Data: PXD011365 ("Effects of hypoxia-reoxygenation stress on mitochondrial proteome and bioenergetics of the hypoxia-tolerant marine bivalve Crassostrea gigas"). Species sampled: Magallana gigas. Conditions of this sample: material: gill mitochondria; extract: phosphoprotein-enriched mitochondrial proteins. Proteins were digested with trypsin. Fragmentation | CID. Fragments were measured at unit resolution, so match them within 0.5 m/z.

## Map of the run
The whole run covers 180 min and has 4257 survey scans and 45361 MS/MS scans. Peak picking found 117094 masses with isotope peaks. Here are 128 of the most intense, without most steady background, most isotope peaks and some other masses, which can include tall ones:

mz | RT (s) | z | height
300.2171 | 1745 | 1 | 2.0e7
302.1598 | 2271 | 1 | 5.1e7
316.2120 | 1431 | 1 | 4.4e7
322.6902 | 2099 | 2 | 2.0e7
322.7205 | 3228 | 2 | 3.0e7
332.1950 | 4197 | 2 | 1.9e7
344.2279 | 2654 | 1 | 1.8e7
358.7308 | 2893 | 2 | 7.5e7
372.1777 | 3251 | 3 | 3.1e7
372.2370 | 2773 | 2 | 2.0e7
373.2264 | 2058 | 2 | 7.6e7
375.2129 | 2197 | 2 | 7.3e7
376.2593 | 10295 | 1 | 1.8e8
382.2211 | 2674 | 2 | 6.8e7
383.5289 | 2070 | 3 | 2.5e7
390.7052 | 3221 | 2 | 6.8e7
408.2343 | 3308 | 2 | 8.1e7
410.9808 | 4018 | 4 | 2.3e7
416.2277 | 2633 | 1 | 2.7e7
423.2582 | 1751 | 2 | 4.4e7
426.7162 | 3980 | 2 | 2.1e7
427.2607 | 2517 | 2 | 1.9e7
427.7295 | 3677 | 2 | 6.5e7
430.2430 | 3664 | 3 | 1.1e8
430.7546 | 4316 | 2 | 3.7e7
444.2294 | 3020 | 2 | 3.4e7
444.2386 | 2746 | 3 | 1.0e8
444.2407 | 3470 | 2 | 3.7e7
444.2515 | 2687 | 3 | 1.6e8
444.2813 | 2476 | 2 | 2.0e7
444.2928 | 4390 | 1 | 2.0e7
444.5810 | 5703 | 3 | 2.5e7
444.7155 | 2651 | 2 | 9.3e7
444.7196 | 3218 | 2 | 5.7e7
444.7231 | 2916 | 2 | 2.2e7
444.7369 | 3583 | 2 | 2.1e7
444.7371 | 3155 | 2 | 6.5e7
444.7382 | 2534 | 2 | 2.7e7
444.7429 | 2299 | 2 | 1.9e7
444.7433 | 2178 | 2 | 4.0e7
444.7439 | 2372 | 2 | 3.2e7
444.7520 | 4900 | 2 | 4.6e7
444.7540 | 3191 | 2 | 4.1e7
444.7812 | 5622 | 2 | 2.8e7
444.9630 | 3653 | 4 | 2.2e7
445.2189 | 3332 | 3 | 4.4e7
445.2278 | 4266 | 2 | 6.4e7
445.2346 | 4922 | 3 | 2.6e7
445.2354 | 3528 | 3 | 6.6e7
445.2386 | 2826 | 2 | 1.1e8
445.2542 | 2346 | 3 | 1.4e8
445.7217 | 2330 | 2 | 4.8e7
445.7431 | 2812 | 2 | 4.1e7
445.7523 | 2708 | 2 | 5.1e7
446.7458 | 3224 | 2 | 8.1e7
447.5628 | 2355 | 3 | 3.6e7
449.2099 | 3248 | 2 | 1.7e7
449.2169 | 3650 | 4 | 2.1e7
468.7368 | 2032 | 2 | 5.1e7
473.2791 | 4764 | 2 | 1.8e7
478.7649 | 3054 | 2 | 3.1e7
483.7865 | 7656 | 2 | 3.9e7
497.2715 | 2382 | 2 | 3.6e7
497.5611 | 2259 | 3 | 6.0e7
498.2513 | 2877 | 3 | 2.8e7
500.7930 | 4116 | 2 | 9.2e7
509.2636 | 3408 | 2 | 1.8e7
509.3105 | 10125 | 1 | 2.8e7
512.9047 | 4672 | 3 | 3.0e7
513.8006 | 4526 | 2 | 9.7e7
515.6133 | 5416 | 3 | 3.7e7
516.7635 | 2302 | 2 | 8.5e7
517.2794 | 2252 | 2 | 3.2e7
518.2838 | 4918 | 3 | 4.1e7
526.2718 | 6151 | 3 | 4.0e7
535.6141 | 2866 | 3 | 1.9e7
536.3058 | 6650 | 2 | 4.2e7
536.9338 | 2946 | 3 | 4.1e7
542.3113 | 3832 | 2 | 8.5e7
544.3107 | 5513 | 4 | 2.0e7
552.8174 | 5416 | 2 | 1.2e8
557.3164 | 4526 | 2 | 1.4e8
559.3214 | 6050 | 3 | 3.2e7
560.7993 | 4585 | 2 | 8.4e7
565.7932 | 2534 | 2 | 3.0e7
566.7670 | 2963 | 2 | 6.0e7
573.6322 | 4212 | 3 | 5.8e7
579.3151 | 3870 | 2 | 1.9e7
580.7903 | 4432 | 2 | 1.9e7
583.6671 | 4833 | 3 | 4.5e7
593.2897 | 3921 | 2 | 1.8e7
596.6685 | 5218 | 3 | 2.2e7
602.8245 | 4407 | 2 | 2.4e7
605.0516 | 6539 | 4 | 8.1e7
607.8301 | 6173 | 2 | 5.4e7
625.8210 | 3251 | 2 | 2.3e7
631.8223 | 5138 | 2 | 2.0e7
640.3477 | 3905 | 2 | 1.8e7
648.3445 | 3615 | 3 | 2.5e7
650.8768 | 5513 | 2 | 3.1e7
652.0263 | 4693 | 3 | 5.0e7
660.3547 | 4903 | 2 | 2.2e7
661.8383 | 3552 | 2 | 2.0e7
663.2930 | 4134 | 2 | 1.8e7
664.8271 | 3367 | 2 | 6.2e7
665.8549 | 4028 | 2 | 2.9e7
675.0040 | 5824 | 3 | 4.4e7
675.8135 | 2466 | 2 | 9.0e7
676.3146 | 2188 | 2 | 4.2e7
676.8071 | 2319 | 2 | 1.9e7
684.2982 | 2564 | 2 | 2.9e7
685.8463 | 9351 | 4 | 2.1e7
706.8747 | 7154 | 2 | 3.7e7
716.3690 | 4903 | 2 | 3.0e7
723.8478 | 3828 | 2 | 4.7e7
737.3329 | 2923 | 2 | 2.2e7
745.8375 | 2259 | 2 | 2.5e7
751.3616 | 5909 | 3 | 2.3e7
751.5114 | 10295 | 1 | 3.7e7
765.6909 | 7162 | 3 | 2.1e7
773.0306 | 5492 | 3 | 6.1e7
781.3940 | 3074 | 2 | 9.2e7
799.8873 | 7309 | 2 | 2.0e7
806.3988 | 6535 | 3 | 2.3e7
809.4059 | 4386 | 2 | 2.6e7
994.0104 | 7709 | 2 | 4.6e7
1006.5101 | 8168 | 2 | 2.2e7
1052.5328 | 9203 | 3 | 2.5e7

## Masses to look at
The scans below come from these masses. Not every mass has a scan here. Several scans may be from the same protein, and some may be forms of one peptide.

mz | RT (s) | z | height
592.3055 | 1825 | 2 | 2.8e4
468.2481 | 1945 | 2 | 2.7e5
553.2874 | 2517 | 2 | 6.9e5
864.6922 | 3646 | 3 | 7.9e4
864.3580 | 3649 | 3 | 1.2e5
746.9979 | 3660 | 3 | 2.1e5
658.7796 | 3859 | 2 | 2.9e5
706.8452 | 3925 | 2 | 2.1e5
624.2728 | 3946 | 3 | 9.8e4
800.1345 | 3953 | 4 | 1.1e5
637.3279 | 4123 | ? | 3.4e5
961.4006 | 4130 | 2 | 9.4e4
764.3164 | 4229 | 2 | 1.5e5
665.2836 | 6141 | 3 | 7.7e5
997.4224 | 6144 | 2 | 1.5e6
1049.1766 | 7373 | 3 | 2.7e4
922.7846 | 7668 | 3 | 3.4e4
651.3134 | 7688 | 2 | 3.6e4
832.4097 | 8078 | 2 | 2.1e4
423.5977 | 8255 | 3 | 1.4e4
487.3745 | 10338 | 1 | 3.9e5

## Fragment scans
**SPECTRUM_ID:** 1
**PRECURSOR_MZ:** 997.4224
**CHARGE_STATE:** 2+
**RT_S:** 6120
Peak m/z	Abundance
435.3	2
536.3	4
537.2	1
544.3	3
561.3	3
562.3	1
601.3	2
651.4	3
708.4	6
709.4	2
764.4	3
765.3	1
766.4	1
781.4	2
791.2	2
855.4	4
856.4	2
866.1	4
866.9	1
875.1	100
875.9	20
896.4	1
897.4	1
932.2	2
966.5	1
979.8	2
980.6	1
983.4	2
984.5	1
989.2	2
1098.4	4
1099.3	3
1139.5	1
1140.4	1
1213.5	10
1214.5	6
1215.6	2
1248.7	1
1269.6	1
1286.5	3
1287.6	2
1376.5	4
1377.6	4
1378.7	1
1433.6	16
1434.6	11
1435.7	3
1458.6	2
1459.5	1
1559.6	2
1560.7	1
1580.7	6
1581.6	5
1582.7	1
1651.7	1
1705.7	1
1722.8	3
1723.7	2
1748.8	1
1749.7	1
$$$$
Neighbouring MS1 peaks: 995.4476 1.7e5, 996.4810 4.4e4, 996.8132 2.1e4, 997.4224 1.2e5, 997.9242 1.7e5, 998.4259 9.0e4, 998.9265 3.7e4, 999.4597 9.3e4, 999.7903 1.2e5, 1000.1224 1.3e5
Possible identities:
- MNPAFGYDDQFGDTYPR [high]
Peak identities: 875.1 y15++; 1433.6 y12; 1434.6 y12 13C; 1213.5 y10; 708.4 y6; 1580.7 y13; 1214.5 y10 13C; 1581.6 y13 13C; 866.1 y15-H2O++; 1098.4 y9; 536.3 y4; 855.4 y7; 1377.6 y11 13C; 1376.5 y11; 561.3 b5; 544.3 b5-NH3; 1722.8 b15; 651.4 y5; 764.4 b7-NH3; 1286.5 b11; 1099.3 y9 13C; 435.3 y3; 1723.7 b15 13C; 856.4 y7 13C; 781.4 b7; 709.4 y6 13C; 1559.6 b14; 1287.6 b11 13C; 1458.6 b13; 562.3 b5 13C; 765.3 b7-NH3 13C; 1459.5 b13 13C; 1560.7 b14 13C; 537.2 y4 13C; 1139.5 b10

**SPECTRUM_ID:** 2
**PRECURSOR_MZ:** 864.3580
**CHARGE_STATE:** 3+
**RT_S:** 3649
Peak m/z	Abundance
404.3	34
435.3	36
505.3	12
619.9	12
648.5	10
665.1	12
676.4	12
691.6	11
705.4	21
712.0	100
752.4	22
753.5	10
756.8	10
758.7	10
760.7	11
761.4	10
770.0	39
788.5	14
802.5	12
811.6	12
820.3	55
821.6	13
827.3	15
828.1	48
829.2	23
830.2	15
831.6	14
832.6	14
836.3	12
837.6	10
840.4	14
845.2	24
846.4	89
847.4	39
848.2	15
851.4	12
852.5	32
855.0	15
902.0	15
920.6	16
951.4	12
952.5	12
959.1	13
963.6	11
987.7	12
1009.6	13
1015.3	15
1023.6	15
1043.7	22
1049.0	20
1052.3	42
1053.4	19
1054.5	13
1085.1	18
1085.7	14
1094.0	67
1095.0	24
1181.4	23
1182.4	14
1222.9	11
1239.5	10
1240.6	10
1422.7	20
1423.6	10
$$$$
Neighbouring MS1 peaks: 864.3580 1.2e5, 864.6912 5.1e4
Possible identities:
- QEEC(cam)QLYC(cam)GAGLEGQDSC(cam)TPC(cam)K isolated at M+1 [fairly high]
Peak identities: 712.0 y13++; 1094.0 b19++; 820.3 y15++; 1052.3 y9; 770.0 b13++; 404.3 y3; 1181.4 y10; 1043.7 b18++; 752.4 y6; 705.4 b12++; 1422.7 y13; 1053.4 y9 13C; 1085.1 b19-H2O++; 902.0 y16++; 1182.4 y10 13C; 788.5 b6; 676.4 y12++; 951.4 b7; 505.3 y4; 963.6 b17++; 753.5 y6 13C; 1423.6 y13 13C; 1239.5 b10

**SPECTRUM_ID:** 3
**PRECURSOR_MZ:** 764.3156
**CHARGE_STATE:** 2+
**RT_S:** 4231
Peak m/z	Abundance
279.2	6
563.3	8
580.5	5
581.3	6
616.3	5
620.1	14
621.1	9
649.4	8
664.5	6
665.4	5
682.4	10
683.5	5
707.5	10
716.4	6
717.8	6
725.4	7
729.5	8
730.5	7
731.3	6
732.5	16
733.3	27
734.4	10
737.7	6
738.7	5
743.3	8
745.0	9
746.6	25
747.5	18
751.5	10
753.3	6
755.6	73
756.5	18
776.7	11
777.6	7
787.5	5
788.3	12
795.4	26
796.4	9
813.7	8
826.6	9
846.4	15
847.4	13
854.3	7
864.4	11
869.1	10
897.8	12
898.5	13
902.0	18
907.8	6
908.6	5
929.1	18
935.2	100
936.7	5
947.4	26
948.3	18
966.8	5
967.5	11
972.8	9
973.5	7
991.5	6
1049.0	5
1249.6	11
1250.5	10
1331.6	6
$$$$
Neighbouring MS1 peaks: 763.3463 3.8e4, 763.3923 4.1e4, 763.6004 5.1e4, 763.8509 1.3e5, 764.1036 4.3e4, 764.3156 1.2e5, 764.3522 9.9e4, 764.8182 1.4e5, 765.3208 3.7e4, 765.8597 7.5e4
Possible identities:
- C(cam)EDQAELTSNTPY [low]
Peak identities: 755.6 precursor-H2O++; 733.3 b6; 947.4 b8; 795.4 y7; 948.3 b8 13C; 846.4 b7; 1249.6 b11; 682.4 y6; 734.4 b6 13C; 1250.5 b11 13C; 796.4 y7 13C; 563.3 y5-H2O; 581.3 y5; 664.5 y6-H2O; 279.2 y2; 683.5 y6 13C

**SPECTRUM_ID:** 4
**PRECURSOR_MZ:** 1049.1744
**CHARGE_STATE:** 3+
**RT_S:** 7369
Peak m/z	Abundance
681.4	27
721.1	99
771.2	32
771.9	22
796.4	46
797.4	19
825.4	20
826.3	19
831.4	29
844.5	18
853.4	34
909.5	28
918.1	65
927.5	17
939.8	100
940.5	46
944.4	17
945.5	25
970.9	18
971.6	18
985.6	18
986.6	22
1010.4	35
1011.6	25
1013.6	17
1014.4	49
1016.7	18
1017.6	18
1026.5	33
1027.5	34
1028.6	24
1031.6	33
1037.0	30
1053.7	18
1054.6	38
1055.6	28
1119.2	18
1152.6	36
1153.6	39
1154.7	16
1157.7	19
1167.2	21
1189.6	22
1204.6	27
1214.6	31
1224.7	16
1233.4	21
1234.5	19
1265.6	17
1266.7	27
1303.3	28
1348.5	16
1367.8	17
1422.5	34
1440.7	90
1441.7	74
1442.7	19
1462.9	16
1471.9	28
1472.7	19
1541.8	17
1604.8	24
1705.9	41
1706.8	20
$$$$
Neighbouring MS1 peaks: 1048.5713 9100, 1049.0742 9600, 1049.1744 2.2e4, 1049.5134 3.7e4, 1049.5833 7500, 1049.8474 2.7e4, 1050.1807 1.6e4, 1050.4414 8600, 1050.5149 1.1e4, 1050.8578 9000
Possible identities:
- AVLQEDLDTQKAEYTPEGFTLDGSSFVGK [high]
Peak identities: 721.1 y14++; 1440.7 y14; 796.4 y8; 1705.9 b15; 1010.4 y10; 853.4 b15++ or y16++; 1422.5 b26++; 771.2 y15++; 1214.6 y12; 909.5 y9; 1471.9 b27++; 1303.3 y24++; 681.4 y7; 1011.6 y10 13C; 1604.8 b14; 1233.4 b22++; 1706.8 b15 13C; 797.4 y8 13C; 1157.7 y11; 985.6 b9; 1119.2 b20++; 1541.8 y15; 1367.8 y25++; 1348.5 b25++; 1462.9 b27-H2O++

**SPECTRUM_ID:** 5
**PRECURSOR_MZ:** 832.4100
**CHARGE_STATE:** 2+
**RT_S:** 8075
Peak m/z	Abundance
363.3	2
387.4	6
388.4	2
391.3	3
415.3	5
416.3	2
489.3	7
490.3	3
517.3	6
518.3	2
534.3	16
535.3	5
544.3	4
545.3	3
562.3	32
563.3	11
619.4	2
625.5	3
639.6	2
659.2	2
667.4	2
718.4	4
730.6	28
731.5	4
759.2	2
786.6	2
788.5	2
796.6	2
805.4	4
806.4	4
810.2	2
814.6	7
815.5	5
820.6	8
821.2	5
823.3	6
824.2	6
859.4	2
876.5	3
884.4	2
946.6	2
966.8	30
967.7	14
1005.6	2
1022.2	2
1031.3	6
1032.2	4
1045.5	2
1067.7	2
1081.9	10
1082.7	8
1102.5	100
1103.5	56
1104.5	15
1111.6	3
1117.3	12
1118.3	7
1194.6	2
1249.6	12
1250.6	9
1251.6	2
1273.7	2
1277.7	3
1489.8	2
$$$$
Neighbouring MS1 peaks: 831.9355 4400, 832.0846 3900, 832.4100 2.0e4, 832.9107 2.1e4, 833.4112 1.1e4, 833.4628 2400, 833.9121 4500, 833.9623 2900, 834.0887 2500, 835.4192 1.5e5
Possible identities:
- FGPLFPEAWEVSER [high]
Peak identities: 1102.5 y9; 1103.5 y9 13C; 562.3 b5; 730.6 y12++; 534.3 a5; 1249.6 y10; 563.3 b5 13C; 1250.6 y10 13C; 387.4 a4; 415.3 b4; 544.3 b5-H2O; 805.4 y6; 625.5 y10++; 876.5 y7; 391.3 y3; 619.4 y5; 1273.7 b11; 1005.6 y8; 1489.8 b13; 1045.5 b9

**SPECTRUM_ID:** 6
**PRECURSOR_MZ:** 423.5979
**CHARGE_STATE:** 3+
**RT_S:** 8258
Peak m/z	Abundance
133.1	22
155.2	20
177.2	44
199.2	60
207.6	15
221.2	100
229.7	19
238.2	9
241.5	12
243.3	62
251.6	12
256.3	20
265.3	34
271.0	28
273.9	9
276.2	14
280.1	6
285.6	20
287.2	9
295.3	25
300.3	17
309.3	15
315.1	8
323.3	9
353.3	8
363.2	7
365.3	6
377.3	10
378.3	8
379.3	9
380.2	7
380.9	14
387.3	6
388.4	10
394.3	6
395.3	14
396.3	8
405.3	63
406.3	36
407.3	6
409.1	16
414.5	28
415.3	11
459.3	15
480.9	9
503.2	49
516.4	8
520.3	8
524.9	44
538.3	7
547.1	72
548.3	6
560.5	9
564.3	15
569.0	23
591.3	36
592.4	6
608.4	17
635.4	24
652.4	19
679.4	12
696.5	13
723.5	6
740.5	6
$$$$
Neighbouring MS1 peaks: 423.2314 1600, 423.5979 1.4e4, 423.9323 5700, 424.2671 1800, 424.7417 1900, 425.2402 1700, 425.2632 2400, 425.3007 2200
Possible identities: not identified

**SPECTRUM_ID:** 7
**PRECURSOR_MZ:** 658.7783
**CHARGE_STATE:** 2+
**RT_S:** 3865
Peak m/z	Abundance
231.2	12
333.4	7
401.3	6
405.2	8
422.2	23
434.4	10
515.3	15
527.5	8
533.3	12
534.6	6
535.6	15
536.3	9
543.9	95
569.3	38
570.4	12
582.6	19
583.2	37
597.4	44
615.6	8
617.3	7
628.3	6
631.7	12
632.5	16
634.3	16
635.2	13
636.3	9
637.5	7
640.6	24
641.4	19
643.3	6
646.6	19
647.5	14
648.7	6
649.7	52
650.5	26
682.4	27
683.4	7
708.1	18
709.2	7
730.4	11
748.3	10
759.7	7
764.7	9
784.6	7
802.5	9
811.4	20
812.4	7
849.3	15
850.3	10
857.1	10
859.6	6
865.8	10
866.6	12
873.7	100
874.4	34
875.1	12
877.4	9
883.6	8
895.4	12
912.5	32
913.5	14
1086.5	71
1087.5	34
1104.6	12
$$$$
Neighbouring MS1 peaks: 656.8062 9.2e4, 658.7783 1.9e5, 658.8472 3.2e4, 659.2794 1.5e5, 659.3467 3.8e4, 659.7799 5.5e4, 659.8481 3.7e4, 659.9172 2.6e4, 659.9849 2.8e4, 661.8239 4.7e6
Possible identities:
- TEC(pam)TELFC(cam)DK [fairly high]
Peak identities: 543.9 y8++; 1086.5 y8; 649.7 precursor-H2O++; 569.3 y4; 1087.5 y8 13C; 912.5 y7; 682.4 y5; 422.2 y3; 811.4 y6; 913.5 y7 13C; 895.4 b7; 231.2 b2; 570.4 y4 13C; 730.4 b6-H2O; 748.3 b6; 877.4 b7-H2O; 617.3 b5-H2O; 812.4 y6 13C; 683.4 y5 13C

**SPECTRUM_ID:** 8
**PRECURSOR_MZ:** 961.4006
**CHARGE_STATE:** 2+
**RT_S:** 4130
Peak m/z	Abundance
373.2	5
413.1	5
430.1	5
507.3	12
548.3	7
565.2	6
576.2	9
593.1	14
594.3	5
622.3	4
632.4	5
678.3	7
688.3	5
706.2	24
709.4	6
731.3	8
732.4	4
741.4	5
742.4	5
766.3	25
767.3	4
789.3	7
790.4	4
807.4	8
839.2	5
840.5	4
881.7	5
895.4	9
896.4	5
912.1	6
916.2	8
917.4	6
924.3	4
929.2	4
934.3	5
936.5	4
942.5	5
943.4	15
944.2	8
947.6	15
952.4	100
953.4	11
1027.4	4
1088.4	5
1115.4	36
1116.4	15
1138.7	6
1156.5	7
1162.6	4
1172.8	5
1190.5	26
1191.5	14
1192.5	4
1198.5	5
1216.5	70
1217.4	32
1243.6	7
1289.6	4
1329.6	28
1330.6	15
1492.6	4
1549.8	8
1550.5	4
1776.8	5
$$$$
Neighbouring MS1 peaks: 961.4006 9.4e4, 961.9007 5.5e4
Possible identities:
- C(cam)PDGYITYGEGSDTC(cam)VK [high]
Peak identities: 1216.5 y11; 1115.4 y10; 1217.4 y11 13C; 1329.6 y12; 766.3 y7; 706.2 b6; 1330.6 y12 13C; 1116.4 y10 13C; 593.1 b5; 507.3 y4; 576.2 b5-NH3; 895.4 y8; 807.4 b7; 1549.8 y14; 678.3 a6; 1156.5 b10; 789.3 b7-H2O; 709.4 y6; 565.2 a5; 896.4 y8 13C; 881.7 y16++; 942.5 a8; 373.2 b3; 934.3 y9-H2O; 1198.5 y11-H2O; 430.1 b4; 688.3 b6-H2O; 622.3 y5; 767.3 y7 13C; 1492.6 y13; 1027.4 b9; 790.4 b7-H2O 13C

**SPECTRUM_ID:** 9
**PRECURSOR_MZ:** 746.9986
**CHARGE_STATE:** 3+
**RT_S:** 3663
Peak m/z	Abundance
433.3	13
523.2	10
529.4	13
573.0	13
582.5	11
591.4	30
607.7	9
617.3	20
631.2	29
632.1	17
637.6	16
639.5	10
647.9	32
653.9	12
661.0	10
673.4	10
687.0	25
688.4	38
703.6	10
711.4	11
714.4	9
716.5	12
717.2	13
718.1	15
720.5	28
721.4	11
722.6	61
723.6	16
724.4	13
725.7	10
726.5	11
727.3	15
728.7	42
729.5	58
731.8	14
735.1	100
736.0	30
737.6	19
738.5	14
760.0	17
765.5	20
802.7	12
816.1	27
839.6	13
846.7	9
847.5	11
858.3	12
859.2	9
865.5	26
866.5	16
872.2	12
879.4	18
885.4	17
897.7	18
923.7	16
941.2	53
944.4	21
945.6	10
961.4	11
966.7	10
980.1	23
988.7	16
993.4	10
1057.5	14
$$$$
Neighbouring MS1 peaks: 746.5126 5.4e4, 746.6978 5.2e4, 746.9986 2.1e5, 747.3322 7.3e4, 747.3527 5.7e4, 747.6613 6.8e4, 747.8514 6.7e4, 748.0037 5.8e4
Possible identities:
- YVTC(cam)TVGYISTNNNQSC(cam)EK isolated at M+1 [high]
Peak identities: 729.5 y12++; 647.9 y11++; 591.4 y10++; 944.4 b8; 765.5 y6; 737.6 b13++; 879.4 y7; 988.7 y17++; 1057.5 b9; 529.4 b9++; 573.0 b10++; 993.4 y8; 523.2 y4; 945.6 b8 13C

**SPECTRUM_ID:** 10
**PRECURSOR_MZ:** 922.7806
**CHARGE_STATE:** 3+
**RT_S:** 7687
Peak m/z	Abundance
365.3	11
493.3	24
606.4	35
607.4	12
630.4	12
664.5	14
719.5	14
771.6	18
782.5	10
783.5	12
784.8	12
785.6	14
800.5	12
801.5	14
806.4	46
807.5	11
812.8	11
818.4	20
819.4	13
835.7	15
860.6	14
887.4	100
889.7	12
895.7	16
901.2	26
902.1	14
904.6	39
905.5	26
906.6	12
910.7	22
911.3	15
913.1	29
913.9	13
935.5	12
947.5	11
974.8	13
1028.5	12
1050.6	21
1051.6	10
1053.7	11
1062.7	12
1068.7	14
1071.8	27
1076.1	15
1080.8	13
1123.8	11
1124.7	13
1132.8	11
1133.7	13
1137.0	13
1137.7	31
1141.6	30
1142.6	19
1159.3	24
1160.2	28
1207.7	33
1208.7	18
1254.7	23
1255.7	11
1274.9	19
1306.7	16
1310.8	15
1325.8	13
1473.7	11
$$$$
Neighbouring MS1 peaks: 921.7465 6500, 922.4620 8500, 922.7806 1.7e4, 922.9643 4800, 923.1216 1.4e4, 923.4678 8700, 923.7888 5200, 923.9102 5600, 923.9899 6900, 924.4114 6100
Possible identities: unidentified

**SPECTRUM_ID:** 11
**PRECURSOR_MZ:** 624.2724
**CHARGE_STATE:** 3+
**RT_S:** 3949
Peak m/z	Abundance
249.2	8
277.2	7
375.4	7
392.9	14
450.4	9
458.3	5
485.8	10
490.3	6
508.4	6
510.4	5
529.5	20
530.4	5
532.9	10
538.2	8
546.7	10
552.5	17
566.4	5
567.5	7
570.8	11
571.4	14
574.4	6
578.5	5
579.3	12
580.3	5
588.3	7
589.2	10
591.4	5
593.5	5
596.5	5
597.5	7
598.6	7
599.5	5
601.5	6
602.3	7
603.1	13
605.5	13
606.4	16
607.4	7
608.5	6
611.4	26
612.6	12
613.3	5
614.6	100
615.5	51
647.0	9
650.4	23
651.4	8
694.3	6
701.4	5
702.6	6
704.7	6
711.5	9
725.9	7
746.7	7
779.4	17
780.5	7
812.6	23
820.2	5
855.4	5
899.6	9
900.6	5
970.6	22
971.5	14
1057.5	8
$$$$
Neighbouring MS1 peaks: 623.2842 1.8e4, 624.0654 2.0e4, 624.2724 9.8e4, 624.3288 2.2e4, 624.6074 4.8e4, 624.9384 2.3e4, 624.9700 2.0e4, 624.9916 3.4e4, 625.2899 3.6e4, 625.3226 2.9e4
Possible identities:
- SC(cam)MENKNDLEAEFQR [high]
Peak identities: 611.4 b10++; 650.4 y5; 812.6 y13++; 779.4 y6; 552.5 y9-H2O++; 579.3 y4; 546.7 b9++; 450.4 y3; 711.5 b12++; 647.0 b11++; 651.4 y5 13C; 780.5 y6 13C; 580.3 y4 13C

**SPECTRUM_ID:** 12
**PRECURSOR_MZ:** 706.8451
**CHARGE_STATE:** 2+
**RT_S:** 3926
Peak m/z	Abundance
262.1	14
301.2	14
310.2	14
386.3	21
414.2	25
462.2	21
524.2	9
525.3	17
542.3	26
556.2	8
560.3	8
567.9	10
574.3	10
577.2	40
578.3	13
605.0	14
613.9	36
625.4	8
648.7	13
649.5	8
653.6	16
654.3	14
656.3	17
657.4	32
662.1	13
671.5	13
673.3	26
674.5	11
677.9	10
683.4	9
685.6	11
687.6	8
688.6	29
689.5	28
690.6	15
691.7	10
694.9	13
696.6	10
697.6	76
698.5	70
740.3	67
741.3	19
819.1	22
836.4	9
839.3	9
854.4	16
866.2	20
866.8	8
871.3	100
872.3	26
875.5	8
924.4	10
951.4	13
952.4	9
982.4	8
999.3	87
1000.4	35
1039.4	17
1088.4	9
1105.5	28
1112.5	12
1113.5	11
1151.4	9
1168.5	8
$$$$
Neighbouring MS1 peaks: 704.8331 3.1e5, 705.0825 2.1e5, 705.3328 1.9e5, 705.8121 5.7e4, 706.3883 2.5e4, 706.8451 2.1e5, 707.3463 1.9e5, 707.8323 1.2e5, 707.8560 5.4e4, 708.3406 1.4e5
Possible identities:
- VSNLQMYDTVSR [high]
Peak identities: 871.3 y7; 999.3 y8; 697.6 precursor-H2O++; 740.3 y6; 577.2 y5; 613.9 y10++; 1000.4 y8 13C; 657.4 y11++; 542.3 b5; 673.3 b6; 872.3 y7 13C; 414.2 b4; 386.3 a4; 462.2 y4; 741.3 y6 13C; 525.3 b5-NH3; 656.3 b6-NH3; 854.4 y7-NH3; 262.1 y2; 301.2 b3; 578.3 y5 13C; 951.4 b8; 1112.5 y9; 674.5 b6 13C; 836.4 b7; 524.2 b5-H2O; 1151.4 b10; 952.4 b8 13C; 982.4 y8-NH3

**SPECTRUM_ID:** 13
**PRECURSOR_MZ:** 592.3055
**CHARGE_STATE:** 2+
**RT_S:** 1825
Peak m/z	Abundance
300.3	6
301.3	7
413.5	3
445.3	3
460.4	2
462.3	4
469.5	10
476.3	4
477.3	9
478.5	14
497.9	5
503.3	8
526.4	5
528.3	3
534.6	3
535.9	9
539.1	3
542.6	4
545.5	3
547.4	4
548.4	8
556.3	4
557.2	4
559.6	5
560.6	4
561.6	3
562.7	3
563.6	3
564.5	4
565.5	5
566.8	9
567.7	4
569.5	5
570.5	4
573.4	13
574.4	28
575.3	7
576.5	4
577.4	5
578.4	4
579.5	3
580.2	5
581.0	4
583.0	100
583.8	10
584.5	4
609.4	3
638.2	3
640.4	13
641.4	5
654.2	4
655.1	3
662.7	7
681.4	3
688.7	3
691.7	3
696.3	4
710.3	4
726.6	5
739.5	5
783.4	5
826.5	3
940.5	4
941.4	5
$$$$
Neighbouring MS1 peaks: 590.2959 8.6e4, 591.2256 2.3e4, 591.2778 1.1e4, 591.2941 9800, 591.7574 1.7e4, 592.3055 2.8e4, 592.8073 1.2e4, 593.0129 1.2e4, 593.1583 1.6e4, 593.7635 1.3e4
Possible identities:
- IDESVHSQLR [high]
Peak identities: 583.0 precursor-H2O++; 478.5 y8++; 640.4 y5; 469.5 y8-H2O++; 535.9 y9++; 503.3 y4; 739.5 y6; 641.4 y5 13C; 681.4 b6; 826.5 y7; 445.3 b4

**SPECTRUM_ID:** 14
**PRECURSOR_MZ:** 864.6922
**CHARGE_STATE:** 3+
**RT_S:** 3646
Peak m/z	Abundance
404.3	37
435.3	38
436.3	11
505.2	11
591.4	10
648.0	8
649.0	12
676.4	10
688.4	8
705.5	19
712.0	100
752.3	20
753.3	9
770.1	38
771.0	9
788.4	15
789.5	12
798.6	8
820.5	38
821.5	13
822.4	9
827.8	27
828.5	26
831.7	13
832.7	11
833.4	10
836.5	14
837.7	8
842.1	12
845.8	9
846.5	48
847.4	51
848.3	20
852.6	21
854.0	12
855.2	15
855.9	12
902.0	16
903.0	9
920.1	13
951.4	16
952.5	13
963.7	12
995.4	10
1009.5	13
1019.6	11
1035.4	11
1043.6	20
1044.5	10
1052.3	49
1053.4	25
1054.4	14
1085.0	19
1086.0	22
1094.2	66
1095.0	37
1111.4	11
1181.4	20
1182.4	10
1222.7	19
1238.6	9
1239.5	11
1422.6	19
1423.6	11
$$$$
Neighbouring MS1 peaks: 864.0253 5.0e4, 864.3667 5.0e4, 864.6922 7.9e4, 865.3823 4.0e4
Possible identities:
- QEEC(cam)QLYC(cam)GAGLEGQDSC(cam)TPC(cam)K isolated at M+2 [fairly high]
Peak identities: 712.0 y13++; 1094.2 b19++; 1052.3 y9; 820.5 y15++; 770.1 b13++; 404.3 y3; 1053.4 y9 13C; 1043.6 b18++; 1181.4 y10; 752.3 y6; 1422.6 y13; 1085.0 b19-H2O++; 705.5 b12++; 1222.7 b21++ or y21-H2O++; 902.0 y16++; 951.4 b7; 788.4 b6; 920.1 b16++; 649.0 b11++; 963.7 b17++; 1239.5 b10; 505.2 y4; 1035.4 y9-NH3; 1423.6 y13 13C; 1111.4 b8; 676.4 y12++; 1182.4 y10 13C; 591.4 y10++; 995.4 y8; 753.3 y6 13C; 798.6 b14++; 648.0 y11++

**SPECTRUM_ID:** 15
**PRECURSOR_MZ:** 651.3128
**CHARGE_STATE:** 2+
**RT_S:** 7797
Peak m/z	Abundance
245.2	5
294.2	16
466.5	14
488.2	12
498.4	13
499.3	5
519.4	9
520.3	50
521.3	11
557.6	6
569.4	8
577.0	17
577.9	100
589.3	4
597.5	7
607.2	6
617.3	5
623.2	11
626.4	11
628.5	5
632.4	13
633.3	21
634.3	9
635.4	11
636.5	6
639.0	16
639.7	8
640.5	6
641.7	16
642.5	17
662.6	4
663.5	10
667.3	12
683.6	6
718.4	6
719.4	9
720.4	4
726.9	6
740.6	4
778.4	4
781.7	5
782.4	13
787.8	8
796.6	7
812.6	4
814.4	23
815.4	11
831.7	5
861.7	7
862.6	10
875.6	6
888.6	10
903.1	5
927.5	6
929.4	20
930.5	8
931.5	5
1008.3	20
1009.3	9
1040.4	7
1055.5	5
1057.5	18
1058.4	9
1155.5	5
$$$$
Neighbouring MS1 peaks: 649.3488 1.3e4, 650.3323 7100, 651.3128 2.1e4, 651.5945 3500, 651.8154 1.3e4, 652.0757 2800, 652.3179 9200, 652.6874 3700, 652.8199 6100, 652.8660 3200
Possible identities:
- FPQDFFPEFK [high]
Peak identities: 577.9 y9++; 520.3 y4; 814.4 y6; 1008.3 b8; 929.4 y7; 1057.5 y8; 642.5 precursor-H2O++; 294.2 y2; 782.4 b6; 667.3 y5; 488.2 b4; 635.4 b5; 521.3 y4 13C; 815.4 y6 13C; 1009.3 b8 13C; 1058.4 y8 13C; 930.5 y7 13C; 1040.4 y8-NH3; 1155.5 b9; 245.2 b2; 617.3 b5-H2O

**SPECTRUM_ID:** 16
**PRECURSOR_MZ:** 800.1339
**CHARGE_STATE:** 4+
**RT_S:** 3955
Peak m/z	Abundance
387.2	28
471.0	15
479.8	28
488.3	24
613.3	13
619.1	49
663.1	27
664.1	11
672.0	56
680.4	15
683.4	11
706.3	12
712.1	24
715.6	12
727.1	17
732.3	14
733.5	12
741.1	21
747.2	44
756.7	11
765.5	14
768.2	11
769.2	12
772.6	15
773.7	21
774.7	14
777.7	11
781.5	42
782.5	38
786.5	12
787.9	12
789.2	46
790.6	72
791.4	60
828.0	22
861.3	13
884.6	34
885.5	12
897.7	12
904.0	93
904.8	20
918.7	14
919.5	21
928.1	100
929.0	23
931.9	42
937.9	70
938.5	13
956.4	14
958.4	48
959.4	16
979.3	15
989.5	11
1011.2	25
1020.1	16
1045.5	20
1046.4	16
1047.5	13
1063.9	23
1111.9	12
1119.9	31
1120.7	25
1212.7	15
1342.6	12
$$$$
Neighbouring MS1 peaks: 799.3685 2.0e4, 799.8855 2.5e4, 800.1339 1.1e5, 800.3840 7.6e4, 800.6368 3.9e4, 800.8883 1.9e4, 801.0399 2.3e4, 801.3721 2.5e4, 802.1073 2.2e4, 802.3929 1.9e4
Possible identities:
- NKIPVHSDSGSTTQSDLSPSLSPQNMTPDR isolated at M+1 [fairly high]
Peak identities: 928.1 b18++; 904.0 b26+++; 937.9 b27+++; 672.0 y12++; 619.1 y5; 958.4 y8; 747.2 b22+++; 884.6 b17++; 1119.9 b22++; 387.2 y3; 479.8 y8++; 1011.2 b20-H2O++; 488.3 y4; 828.0 b16++; 1045.5 y9; 727.1 b14++; 1046.4 y9 13C; 959.4 y8 13C; 1020.1 b20++; 861.3 y7; 1342.6 y12

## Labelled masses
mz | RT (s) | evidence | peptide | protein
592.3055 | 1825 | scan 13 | IDESVHSQLR | Eukaryotic translation initiation factor 3 subunit L (A0A8W8MI63)
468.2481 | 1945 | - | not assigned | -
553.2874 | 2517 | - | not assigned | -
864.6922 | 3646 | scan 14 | QEEC(cam)QLYC(cam)GAGLEGQDSC(cam)TPC(cam)K isolated at M+2 | a variant or close relative of EGF-like domain-containing protein (A0A8W8JQE5)
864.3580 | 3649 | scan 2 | QEEC(cam)QLYC(cam)GAGLEGQDSC(cam)TPC(cam)K isolated at M+1 | a variant or close relative of EGF-like domain-containing protein (A0A8W8JQE5)
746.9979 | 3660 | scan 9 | YVTC(cam)TVGYISTNNNQSC(cam)EK isolated at M+1 | EGF-like domain-containing protein (A0A8W8JQE5)
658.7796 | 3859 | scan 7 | TEC(pam)TELFC(cam)DK | EGF-like domain-containing protein (A0A8W8JQE5)
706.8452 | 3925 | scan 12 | VSNLQMYDTVSR | Translation initiation factor eIF2B subunit epsilon (K1PI86)
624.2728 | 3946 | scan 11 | SC(cam)MENKNDLEAEFQR | Secreted protein (A0A8W8LQX9)
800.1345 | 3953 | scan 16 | NKIPVHSDSGSTTQSDLSPSLSPQNMTPDR isolated at M+1 | inositol-polyphosphate 5-phosphatase (A0A8W8IN09)
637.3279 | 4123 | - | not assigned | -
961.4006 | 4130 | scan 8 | C(cam)PDGYITYGEGSDTC(cam)VK | EGF-like domain-containing protein (A0A8W8JQE5)
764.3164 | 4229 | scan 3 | C(cam)EDQAELTSNTPY (uncertain) | EGF-like domain-containing protein (A0A8W8JQE5), if the peptide is right
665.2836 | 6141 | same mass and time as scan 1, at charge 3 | MNPAFGYDDQFGDTYPR | EGF-like domain-containing protein (A0A8W8JQE5)
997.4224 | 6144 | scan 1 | MNPAFGYDDQFGDTYPR | EGF-like domain-containing protein (A0A8W8JQE5)
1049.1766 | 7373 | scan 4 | AVLQEDLDTQKAEYTPEGFTLDGSSFVGK | EGF-like domain-containing protein (A0A8W8JQE5)
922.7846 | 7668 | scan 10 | not assigned | -
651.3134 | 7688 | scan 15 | FPQDFFPEFK | inositol-polyphosphate 5-phosphatase (A0A8W8IN09)
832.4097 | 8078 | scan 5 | FGPLFPEAWEVSER | Vacuolar protein sorting-associated protein 53 homolog (K1Q8K0)
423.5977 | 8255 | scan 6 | not assigned | -
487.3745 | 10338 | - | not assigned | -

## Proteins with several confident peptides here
- Scans 1, 2, 4, 7, 8, 9 and 14: 6 peptides of EGF-like domain-containing protein (A0A8W8JQE5, Magallana gigas) or of its close relatives. Scan 3 may belong here too.
- Scans 15 and 16: 2 peptides of inositol-polyphosphate 5-phosphatase (A0A8W8IN09, Magallana gigas). These scans cover residues 170-179 and 543-572 of its 653 residues.